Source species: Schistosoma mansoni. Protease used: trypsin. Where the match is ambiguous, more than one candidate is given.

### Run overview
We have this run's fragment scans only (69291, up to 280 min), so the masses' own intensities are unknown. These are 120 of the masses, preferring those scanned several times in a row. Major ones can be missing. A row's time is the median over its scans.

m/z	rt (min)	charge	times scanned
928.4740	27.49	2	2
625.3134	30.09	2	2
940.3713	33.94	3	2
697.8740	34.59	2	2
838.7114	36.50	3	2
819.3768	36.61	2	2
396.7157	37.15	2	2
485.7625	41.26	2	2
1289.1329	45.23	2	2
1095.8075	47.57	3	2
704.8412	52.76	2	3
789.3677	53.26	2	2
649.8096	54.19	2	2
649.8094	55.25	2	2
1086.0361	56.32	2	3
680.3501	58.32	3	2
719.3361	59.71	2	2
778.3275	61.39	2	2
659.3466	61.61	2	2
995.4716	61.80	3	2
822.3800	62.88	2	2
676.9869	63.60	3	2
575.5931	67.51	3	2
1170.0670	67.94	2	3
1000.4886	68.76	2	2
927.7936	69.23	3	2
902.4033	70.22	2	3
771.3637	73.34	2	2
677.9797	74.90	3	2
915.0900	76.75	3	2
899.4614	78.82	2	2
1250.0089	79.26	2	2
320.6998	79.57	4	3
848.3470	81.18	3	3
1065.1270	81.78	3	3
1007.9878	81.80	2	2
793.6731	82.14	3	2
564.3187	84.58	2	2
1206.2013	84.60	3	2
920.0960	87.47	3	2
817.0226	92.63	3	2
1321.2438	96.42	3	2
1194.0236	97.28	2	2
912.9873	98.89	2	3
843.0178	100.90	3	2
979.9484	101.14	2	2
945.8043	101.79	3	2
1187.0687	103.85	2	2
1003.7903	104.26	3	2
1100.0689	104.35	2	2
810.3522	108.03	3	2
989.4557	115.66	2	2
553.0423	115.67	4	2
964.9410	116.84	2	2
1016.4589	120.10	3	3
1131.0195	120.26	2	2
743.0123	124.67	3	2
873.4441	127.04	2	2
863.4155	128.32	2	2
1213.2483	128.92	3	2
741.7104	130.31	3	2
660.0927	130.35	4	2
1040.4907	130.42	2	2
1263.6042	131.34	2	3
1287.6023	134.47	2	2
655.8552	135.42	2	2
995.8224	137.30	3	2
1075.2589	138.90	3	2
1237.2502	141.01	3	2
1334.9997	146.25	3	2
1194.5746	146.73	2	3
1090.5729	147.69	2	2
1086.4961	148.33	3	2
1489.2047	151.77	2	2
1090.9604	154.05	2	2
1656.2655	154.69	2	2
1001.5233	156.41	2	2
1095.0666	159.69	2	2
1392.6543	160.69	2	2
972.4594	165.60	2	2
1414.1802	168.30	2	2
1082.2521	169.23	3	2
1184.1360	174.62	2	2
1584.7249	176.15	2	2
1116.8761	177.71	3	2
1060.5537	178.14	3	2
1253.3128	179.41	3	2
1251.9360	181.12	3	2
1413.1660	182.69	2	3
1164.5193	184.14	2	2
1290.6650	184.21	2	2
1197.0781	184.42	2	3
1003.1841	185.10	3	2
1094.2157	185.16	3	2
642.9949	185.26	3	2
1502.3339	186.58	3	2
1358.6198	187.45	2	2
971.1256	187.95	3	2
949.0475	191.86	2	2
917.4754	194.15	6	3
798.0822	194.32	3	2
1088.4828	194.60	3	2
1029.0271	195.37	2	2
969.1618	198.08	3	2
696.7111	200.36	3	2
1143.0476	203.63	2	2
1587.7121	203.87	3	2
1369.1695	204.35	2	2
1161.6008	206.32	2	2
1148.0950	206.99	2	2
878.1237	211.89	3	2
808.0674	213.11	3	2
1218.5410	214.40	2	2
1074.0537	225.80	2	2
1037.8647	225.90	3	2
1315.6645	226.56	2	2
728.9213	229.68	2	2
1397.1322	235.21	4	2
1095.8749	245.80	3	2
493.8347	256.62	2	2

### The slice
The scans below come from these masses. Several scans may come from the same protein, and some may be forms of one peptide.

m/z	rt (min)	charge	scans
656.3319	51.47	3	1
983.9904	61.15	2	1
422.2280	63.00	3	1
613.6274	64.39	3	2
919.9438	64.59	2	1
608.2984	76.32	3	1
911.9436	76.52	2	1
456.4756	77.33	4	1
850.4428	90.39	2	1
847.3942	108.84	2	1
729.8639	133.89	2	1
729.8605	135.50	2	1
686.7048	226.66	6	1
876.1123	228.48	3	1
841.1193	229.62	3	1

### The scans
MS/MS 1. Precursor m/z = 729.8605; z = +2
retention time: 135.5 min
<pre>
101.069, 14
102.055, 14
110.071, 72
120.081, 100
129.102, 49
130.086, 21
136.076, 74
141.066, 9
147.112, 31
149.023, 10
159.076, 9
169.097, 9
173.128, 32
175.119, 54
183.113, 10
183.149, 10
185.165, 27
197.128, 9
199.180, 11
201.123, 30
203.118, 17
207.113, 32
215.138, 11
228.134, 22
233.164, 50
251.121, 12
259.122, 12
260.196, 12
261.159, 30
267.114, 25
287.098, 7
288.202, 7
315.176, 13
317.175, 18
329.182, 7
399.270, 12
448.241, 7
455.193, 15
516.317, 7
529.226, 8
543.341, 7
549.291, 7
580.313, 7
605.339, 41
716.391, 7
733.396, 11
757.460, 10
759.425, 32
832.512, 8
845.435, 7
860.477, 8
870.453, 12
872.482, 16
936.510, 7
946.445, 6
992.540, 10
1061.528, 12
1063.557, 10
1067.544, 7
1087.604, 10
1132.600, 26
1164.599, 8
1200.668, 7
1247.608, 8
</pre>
Peak annotations: {"imm. F": 120.081, "imm. Y": 136.076, "y1": 175.119, "a2": 267.114, "GAV internal": 228.134, "y9": 992.540, "y10": 1063.557, "y11": 1164.599, "y8": 832.512}
What it could be:
- MYTAC[Carbamidomethyl]GAVFLLGR - probable, 90%

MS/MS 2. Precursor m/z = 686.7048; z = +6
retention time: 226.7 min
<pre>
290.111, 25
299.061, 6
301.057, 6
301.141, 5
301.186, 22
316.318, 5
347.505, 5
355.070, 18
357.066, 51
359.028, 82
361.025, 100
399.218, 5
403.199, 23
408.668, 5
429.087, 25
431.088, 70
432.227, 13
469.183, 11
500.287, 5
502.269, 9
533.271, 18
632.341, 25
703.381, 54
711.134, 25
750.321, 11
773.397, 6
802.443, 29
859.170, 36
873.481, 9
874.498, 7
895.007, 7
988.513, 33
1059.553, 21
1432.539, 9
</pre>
Peak annotations: none
What it could be: no peptide assigned

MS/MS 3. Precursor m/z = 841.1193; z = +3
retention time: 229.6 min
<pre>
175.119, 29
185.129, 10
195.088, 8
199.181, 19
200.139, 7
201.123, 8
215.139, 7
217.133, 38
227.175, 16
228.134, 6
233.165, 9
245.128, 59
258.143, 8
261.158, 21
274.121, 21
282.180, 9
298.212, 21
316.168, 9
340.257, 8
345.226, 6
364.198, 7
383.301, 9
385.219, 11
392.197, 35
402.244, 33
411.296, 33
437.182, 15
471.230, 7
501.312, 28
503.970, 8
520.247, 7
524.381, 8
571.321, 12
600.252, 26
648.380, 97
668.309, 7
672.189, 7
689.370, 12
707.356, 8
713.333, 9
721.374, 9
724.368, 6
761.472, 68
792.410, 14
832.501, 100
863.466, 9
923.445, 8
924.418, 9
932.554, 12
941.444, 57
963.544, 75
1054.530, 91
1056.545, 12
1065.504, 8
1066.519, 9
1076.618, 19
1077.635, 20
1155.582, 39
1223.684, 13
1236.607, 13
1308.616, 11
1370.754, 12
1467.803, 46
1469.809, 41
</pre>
Peak annotations: {"y8": 832.501, "y6": 648.380, "b9": 1054.530, "y9": 963.544, "y7": 761.472, "PF internal": 245.128, "b8": 941.444, "y13": 1467.803, "PF-CO internal": 217.133, "PFF internal": 392.197, "y4": 402.244, "y1": 175.119, "y5": 501.312, "b5": 600.252, "FL internal": 261.158, "y10": 1076.618, "b4": 437.182, "y11": 1223.684, "y12": 1370.754, "y4-NH3": 385.219, "AL internal": 185.129, "LMA internal": 316.168, "FL-CO internal": 233.165, "b8-NH3": 924.418, "b6": 713.333, "PFFLMA internal": 707.356, "b2": 195.088, "b8-H2O": 923.445, "b8^2": 471.230, "y3": 345.226, "GGL internal": 228.134}
What it could be:
- GHQNYLEVLPFFLMALFVGGLR - secure, 99%

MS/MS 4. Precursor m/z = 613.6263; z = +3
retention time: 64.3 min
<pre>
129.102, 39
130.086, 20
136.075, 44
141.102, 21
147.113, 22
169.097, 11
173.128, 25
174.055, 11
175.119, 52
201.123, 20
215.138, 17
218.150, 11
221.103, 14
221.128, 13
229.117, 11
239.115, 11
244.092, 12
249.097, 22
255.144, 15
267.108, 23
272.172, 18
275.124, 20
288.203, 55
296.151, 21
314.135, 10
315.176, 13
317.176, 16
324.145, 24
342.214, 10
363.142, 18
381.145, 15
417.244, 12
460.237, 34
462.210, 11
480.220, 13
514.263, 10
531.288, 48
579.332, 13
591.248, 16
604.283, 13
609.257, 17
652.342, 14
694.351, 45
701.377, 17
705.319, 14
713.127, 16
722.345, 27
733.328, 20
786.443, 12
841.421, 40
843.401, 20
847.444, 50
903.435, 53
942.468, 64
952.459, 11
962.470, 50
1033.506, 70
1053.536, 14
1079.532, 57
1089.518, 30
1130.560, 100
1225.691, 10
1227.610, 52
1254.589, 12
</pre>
Peak annotations: {"b9": 1079.532, "a6": 694.351, "imm. Y": 136.075, "y1-H2O": 129.102, "y4": 460.237, "b6": 722.345, "b2": 267.108, "y1": 147.113, "b2-H2O": 249.097, "y1-NH3": 130.086, "y7-CH4SO": 843.401, "b3-H2O": 363.142, "b5": 609.257, "b5-H2O": 591.248, "b3": 381.145, "b6-NH3": 705.319, "y9-CH4SO": 1053.536, "b4": 480.220, "a2": 239.115, "b4-H2O": 462.210, "PTD internal": 314.135}
What it could be:
- EHNVELPIM[Oxidation]YHPTDK - secure, 99%

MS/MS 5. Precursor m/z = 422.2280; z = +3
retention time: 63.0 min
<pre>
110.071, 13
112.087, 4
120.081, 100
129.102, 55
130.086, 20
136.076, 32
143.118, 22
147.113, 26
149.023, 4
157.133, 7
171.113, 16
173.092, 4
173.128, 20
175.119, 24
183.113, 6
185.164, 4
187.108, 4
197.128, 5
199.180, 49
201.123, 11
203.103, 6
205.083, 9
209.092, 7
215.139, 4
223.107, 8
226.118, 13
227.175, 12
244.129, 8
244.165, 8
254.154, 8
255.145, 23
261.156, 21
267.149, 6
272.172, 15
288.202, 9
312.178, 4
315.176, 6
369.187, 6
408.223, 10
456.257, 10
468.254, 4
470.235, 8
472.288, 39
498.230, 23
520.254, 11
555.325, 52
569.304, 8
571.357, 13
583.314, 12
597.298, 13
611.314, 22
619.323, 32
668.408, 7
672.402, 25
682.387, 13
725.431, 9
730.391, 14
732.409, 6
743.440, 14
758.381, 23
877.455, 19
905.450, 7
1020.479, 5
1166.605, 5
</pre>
Peak annotations: {"imm. F": 120.081, "y1-H2O": 129.102, "y1": 147.113, "PRDE internal": 498.230, "PRDELF internal": 758.381, "PRDEL internal": 611.314, "y2": 261.156, "y1-NH3": 130.086, "b4-NH3^2": 226.118, "b5": 597.298, "y3": 408.223, "y2-NH3": 244.129, "a5": 569.304, "PRD internal": 369.187, "b2": 197.128, "imm. R-NH3": 112.087, "b4": 468.254}
What it could be:
- VPRDELFFNK - secure, 99%
Probable co-eluting peptide: VATVSLPR/2 at m/z 421.76, with b2 171.113, y1 175.119, y2 272.172, y4 472.288, y5 571.357, y6 672.402, y7 743.440

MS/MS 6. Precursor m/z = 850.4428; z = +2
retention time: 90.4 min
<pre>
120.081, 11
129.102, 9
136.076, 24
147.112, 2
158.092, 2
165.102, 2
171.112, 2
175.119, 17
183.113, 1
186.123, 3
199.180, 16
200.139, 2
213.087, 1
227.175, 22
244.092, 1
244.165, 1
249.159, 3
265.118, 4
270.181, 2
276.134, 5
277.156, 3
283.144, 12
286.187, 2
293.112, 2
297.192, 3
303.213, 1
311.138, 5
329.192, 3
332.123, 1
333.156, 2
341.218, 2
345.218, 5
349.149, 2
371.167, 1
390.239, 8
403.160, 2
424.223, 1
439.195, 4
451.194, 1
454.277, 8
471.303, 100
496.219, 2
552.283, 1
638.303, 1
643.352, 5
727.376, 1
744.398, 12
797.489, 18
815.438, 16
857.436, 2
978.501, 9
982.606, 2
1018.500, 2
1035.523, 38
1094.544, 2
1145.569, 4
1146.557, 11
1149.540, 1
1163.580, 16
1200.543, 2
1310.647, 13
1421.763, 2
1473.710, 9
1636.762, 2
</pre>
Peak annotations: {"y4": 471.303, "y10": 1035.523, "imm. Y": 136.076, "b2": 227.175, "y1": 175.119, "y8": 815.438, "a2": 199.180, "y11": 1163.580, "y12": 1310.647, "YF-CO internal": 283.144, "y7": 744.398, "y11-NH3": 1146.557, "imm. F": 120.081, "y13": 1473.710, "y9": 978.501, "b3": 390.239, "y4-NH3": 454.277, "y6": 643.352, "FQ internal": 276.134, "YF internal": 311.138, "y11-H2O": 1145.569, "YFQ internal": 439.195, "LY internal": 277.156, "LY-CO internal": 249.159, "PAK internal": 297.192, "y10-NH3": 1018.500, "FQG internal": 333.156, "QGY internal": 349.149, "y2-NH3": 286.187, "YFQG internal": 496.219, "AK internal": 200.139, "y1-NH3": 158.092, "y7-NH3": 727.376, "DP internal": 213.087, "LYF internal": 424.223, "y2": 303.213, "LYFQ internal": 552.283}
What it could be:
- LLYFQGYATGDPAKR - secure, 99%

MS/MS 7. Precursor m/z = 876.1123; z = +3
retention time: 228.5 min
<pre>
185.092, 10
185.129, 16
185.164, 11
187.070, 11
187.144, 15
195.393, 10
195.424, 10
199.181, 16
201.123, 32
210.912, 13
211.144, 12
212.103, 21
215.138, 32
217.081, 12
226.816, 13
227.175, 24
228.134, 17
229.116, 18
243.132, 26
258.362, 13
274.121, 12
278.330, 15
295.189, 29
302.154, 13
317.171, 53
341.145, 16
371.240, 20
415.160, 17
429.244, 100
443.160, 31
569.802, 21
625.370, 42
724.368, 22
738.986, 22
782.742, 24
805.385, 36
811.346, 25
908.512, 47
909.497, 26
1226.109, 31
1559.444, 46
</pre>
Peak annotations: none
What it could be: not identified

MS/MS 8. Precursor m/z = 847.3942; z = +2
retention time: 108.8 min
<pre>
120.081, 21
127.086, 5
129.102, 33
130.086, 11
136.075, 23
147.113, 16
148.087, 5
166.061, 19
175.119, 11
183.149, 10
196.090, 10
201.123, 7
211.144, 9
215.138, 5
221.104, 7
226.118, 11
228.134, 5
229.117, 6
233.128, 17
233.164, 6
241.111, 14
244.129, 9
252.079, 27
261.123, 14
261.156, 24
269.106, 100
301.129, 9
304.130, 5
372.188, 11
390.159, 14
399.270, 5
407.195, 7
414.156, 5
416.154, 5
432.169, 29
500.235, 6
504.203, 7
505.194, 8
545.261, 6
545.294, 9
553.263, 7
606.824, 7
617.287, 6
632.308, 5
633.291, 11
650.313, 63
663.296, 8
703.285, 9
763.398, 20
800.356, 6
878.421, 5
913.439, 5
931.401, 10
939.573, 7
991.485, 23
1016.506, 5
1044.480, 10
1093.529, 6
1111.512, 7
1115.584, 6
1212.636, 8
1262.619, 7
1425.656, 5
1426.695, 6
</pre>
Peak annotations: {"b2": 269.106, "y5": 650.313, "y1-H2O": 129.102, "b3": 432.169, "y2": 261.156, "imm. Y": 136.075, "y6": 763.398, "PY-CO internal": 233.128, "y1": 147.113, "PY internal": 261.123, "a2": 241.111, "y5-NH3": 633.291, "y3-H2O": 372.188, "y1-NH3": 130.086, "b8": 931.401, "b9": 1044.480, "LP-CO internal": 183.149, "b6": 703.285, "HY internal": 301.129, "y2-NH3": 244.129, "LP internal": 211.144, "y4": 553.263, "LD-CO internal": 201.123, "y11": 1262.619, "LD internal": 229.117, "y7": 878.421, "y5-H2O": 632.308, "b3-H2O": 414.156, "HYN[Deamidated] internal": 416.154}
What it could be:
- MHYN[Deamidated]GVLDLPYENK - probable, 90%

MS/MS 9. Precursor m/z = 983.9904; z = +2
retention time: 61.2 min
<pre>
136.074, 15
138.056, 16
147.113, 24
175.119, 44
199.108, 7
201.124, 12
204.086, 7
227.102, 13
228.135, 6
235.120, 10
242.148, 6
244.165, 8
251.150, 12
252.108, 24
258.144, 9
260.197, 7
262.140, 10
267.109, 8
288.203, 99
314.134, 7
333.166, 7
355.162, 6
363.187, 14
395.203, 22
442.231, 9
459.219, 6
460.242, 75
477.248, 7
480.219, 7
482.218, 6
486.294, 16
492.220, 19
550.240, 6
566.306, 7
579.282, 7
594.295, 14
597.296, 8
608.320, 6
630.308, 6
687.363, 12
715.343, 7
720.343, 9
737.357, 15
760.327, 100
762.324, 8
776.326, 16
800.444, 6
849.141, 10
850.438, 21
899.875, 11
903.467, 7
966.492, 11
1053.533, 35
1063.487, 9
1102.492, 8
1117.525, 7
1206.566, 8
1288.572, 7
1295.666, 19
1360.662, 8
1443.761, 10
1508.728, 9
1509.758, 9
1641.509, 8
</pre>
Relative to scan 4, this peptide measures about 128.11 Da heavier. Recurring here: that scan's y1 and y4. Shifted by that mass: scan 4's b4 to 608.320 (b5 here), b5 to 737.357 (b6 here), b6 to 850.438 (b7 here).
Peak annotations: {"y4": 460.242, "y9-CH4SO": 1053.533, "y1": 147.113, "b3": 395.203, "b7": 850.438, "y11-CH4SO": 1295.666, "b4-NH3": 492.220, "b6": 737.357, "imm. Y": 136.074, "y3": 363.187, "y2": 262.140, "b2": 258.144, "y4-H2O": 442.231, "y5": 597.296, "y5-H2O": 579.282, "PTD internal": 314.134, "EHNV internal": 480.219, "y9": 1117.525, "b5": 608.320}
What it could be:
- KEHNVELPIM[Oxidation]YHPTDK - secure, 99%

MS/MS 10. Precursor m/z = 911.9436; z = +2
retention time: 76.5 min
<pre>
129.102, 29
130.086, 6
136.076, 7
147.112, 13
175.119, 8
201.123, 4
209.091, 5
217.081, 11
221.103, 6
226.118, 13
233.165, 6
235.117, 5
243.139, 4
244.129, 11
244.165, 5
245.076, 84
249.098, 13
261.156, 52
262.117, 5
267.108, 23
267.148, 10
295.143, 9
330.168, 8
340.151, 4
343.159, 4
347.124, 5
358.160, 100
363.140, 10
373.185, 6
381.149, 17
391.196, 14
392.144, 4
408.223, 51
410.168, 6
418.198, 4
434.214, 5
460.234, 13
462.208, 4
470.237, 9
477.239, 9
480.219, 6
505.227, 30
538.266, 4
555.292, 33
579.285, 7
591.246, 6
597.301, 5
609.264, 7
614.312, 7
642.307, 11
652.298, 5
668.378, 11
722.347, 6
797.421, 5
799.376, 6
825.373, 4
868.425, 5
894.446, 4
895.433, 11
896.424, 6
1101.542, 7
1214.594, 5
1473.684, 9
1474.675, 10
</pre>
Against scan 4, the neutral mass is about 15.98 Da lighter. The peaks in common include scan 4's b2, b3, b4, b5, b6, y1 and y4.
Peak annotations: {"y1-H2O": 129.102, "b2": 267.108, "b3": 381.149, "y1": 147.112, "b2-H2O": 249.098, "y4": 460.234, "y2-H2O": 244.129, "b3-H2O": 363.140, "b5": 609.264, "y9": 1101.542, "imm. Y": 136.076, "y5-H2O": 579.285, "b4": 480.219, "b5-H2O": 591.246, "b6": 722.347, "y1-NH3": 130.086, "y5": 597.301, "b4-H2O": 462.208}
What it could be:
- EHNVELPIMYHPTDK - secure, 99%

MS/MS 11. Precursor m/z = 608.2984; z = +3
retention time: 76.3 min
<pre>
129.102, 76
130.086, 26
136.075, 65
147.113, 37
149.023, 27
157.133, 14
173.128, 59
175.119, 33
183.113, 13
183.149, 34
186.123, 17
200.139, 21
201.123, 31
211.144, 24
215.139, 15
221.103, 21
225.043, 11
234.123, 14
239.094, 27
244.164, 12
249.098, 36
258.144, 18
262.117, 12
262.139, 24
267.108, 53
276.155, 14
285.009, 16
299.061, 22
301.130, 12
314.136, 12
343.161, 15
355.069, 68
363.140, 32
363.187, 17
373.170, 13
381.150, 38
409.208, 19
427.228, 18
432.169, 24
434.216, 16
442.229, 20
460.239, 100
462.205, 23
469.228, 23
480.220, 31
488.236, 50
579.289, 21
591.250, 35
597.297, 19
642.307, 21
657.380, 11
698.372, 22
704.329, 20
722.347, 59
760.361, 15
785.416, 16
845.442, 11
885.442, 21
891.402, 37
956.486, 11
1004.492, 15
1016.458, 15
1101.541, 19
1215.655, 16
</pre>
Same neutral mass as scan 10, at another charge and at about the same time. Recurring here: that scan's b2, b3, b4, b6, y1, y4, y5 and y9.
Peak annotations: {"y4": 460.239, "y1-H2O": 129.102, "imm. Y": 136.075, "b6": 722.347, "b2": 267.108, "b3": 381.150, "y7": 891.402, "y1": 147.113, "b2-H2O": 249.098, "b5-H2O": 591.250, "LP-CO internal": 183.149, "b3-H2O": 363.140, "b4": 480.220, "y1-NH3": 130.086, "MYH internal": 432.169, "y2": 262.139, "LP internal": 211.144, "b4-H2O": 462.205, "y5-H2O": 579.289, "PIMYH internal": 642.307, "y4-H2O": 442.229, "b6-H2O": 704.329, "y9": 1101.541, "y5": 597.297, "y3": 363.187, "NVE internal": 343.161, "y6": 760.361, "y8": 1004.492, "PTD internal": 314.136, "YH internal": 301.130}
What it could be:
- EHNVELPIMYHPTDK - secure, 99%

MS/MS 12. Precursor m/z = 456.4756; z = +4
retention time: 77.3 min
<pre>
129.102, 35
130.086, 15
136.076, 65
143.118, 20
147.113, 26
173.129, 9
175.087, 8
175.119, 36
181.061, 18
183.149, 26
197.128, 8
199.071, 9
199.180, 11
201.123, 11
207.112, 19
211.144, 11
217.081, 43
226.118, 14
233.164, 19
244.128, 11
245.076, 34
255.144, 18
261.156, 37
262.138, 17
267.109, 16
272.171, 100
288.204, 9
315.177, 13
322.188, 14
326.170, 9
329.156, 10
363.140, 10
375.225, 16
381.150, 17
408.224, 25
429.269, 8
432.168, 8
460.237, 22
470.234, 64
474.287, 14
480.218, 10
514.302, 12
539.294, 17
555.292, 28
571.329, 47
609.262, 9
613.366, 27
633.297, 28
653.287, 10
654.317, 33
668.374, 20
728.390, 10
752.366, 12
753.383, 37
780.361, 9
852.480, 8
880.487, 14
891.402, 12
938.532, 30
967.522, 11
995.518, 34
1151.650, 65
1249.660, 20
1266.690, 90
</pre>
Same neutral mass as scan 11, in a different charge state. The peaks in common include scan 11's b2, b3, b4, y1, y2, y4 and y7.
Peak annotations: {"imm. Y": 136.076, "y1-H2O": 129.102, "y1": 147.113, "y4": 460.237, "b3": 381.150, "y2": 262.138, "b2": 267.109, "y1-NH3": 130.086, "y7": 891.402, "y2-H2O": 244.128, "b4": 480.218, "b3-H2O": 363.140, "b5": 609.262}
What it could be:
- EHNVELPIMYHPTDK - secure, 99%

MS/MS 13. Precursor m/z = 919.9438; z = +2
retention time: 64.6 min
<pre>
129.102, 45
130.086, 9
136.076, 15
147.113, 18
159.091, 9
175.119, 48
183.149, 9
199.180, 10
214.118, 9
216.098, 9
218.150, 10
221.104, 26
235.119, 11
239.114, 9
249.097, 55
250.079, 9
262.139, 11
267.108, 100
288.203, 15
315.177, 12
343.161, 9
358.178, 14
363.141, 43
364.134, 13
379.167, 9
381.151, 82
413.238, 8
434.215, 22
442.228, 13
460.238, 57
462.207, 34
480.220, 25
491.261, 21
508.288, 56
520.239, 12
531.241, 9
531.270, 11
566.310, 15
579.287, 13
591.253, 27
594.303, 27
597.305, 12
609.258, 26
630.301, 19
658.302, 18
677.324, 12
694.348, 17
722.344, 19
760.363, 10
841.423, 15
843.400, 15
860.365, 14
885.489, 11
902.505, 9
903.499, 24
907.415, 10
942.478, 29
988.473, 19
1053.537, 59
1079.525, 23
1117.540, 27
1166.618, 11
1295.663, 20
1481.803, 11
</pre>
The same neutral mass as scan 4, at another charge and at about the same time. Shared peaks include that scan's b2, b3, b4, b5, b6, b9, y1 and y4.
Peak annotations: {"b2": 267.108, "b3": 381.151, "y9-CH4SO": 1053.537, "y4": 460.238, "b2-H2O": 249.097, "y1-H2O": 129.102, "b3-H2O": 363.141, "b4-H2O": 462.207, "b5-H2O": 591.253, "y9": 1117.540, "b5": 609.258, "b4": 480.220, "b9": 1079.525, "y11-CH4SO": 1295.663, "b6": 722.344, "PIM[Oxidation]YH internal": 658.302, "y1": 147.113, "a6": 694.348, "imm. Y": 136.076, "y7-CH4SO": 843.400, "PIM[Oxidation] internal": 358.178, "y5-H2O": 579.287, "y4-H2O": 442.228, "y5": 597.305, "y10-CH4SO": 1166.618, "y2": 262.139, "HP internal": 235.119, "y6": 760.363, "NV internal": 214.118, "y1-NH3": 130.086, "NVE internal": 343.161, "a2": 239.114}
What it could be:
- EHNVELPIM[Oxidation]YHPTDK - secure, 99%

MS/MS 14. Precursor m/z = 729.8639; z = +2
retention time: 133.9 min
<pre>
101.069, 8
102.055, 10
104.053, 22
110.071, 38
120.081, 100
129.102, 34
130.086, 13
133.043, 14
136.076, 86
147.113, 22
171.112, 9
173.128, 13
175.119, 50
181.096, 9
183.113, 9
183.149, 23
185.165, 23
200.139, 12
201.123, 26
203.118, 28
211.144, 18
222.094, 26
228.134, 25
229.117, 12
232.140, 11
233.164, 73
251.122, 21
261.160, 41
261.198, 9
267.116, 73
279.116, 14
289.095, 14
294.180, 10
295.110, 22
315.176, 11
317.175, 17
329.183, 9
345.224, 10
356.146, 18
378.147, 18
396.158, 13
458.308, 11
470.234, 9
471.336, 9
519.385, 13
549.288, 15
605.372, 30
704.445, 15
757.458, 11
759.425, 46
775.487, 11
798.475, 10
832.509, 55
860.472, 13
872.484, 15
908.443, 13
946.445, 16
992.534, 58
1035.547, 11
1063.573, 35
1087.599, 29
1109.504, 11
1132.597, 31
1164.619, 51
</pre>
Same precursor as scan 1, but 2 min earlier. The peaks in common include that scan's y1, y8, y9, y10 and y11.
Peak annotations: {"imm. F": 120.081, "imm. Y": 136.076, "a2": 267.116, "FL-CO internal": 233.164, "y9": 992.534, "y8": 832.509, "y11": 1164.619, "y1": 175.119, "FL internal": 261.160, "y10": 1063.573, "y5": 605.372, "GAV internal": 228.134, "imm. M": 104.053, "b2": 295.110, "b3-H2O": 378.147, "y6": 704.445, "imm. C(cam)": 133.043, "AC[Carbamidomethyl]G internal": 289.095, "b3": 396.158, "y2": 232.140, "y4": 458.308, "y7": 775.487, "y3": 345.224, "AV internal": 171.112}
What it could be:
- MYTAC[Carbamidomethyl]GAVFLLGR - secure, 99%

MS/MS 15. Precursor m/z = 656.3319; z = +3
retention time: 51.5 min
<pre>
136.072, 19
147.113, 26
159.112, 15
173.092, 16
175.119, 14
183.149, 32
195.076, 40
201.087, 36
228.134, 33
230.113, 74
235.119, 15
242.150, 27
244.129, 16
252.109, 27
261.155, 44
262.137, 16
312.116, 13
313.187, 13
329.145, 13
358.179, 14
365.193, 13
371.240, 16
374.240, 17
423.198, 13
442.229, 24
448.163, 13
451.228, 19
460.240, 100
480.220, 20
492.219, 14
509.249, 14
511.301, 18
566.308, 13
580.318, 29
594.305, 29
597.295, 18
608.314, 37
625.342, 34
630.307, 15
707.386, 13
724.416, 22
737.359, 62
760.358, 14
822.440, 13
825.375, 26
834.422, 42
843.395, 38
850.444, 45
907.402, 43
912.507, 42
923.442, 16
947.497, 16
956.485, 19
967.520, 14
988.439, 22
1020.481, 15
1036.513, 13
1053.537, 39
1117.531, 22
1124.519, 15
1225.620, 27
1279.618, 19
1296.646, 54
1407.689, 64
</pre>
Same neutral mass as scan 9, in a different charge state, but 10 min earlier. Shared peaks include that scan's b5, b6, b7, y1, y2, y4, y5 and y9.
Peak annotations: {"y4": 460.240, "b6": 737.359, "b7": 850.444, "y7": 907.402, "y9-CH4SO": 1053.537, "y7-CH4SO": 843.395, "b5": 608.314, "a5": 580.318, "y1": 147.113, "y4-H2O": 442.229, "y9": 1117.531, "EHNV internal": 480.220, "y8-CH4SO": 956.485, "y5": 597.295, "b8": 947.497, "y2": 262.137, "y2-H2O": 244.129, "y3-H2O^2": 173.092, "y8": 1020.481, "y6": 760.358, "b4-NH3": 492.219, "PIM[Oxidation] internal": 358.179, "b4": 509.249, "M[Oxidation]YH internal": 448.163}
What it could be:
- KEHNVELPIM[Oxidation]YHPTDK - probable, 90%

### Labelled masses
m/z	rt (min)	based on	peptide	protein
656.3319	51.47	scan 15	KEHNVELPIM[Oxidation]YHPTDK	Glutathione S-transferase 3, mitochondrial (A0A5K4FCX1)
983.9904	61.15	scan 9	KEHNVELPIM[Oxidation]YHPTDK	Glutathione S-transferase 3, mitochondrial (A0A5K4FCX1)
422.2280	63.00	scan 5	VPRDELFFNK	Conserved plasma membrane protein (A0A5K4F9X3)
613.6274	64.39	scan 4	EHNVELPIM[Oxidation]YHPTDK	Glutathione S-transferase 3, mitochondrial (A0A5K4FCX1)
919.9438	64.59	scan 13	EHNVELPIM[Oxidation]YHPTDK	Glutathione S-transferase 3, mitochondrial (A0A5K4FCX1)
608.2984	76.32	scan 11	EHNVELPIMYHPTDK	Glutathione S-transferase 3, mitochondrial (A0A5K4FCX1)
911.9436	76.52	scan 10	EHNVELPIMYHPTDK	Glutathione S-transferase 3, mitochondrial (A0A5K4FCX1)
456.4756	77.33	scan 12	EHNVELPIMYHPTDK	Glutathione S-transferase 3, mitochondrial (A0A5K4FCX1)
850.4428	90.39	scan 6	LLYFQGYATGDPAKR	Glutathione S-transferase 3, mitochondrial (A0A5K4FCX1)
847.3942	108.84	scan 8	MHYN[Deamidated]GVLDLPYENK	Conserved plasma membrane protein (A0A5K4F9X3)
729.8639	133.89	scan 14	MYTAC[Carbamidomethyl]GAVFLLGR	Glutathione S-transferase 3, mitochondrial (A0A5K4FCX1)
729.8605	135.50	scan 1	MYTAC[Carbamidomethyl]GAVFLLGR	Glutathione S-transferase 3, mitochondrial (A0A5K4FCX1)
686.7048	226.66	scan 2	unlabelled	-
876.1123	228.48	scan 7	unlabelled	-
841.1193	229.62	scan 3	GHQNYLEVLPFFLMALFVGGLR	Glutathione S-transferase 3, mitochondrial (A0A5K4FCX1)

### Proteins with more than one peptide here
- Scans 1, 3, 4, 6, 9, 10, 11, 12, 13, 14 and 15: 5 peptides of Glutathione S-transferase 3, mitochondrial (A0A5K4FCX1). These scans cover residues 48-63, 71-92 and 96-123 of its 161 residues.
- Scans 5 and 8: 2 peptides of Conserved plasma membrane protein (A0A5K4F9X3). These scans cover residues 78-87 and 106-119 of its 127 residues.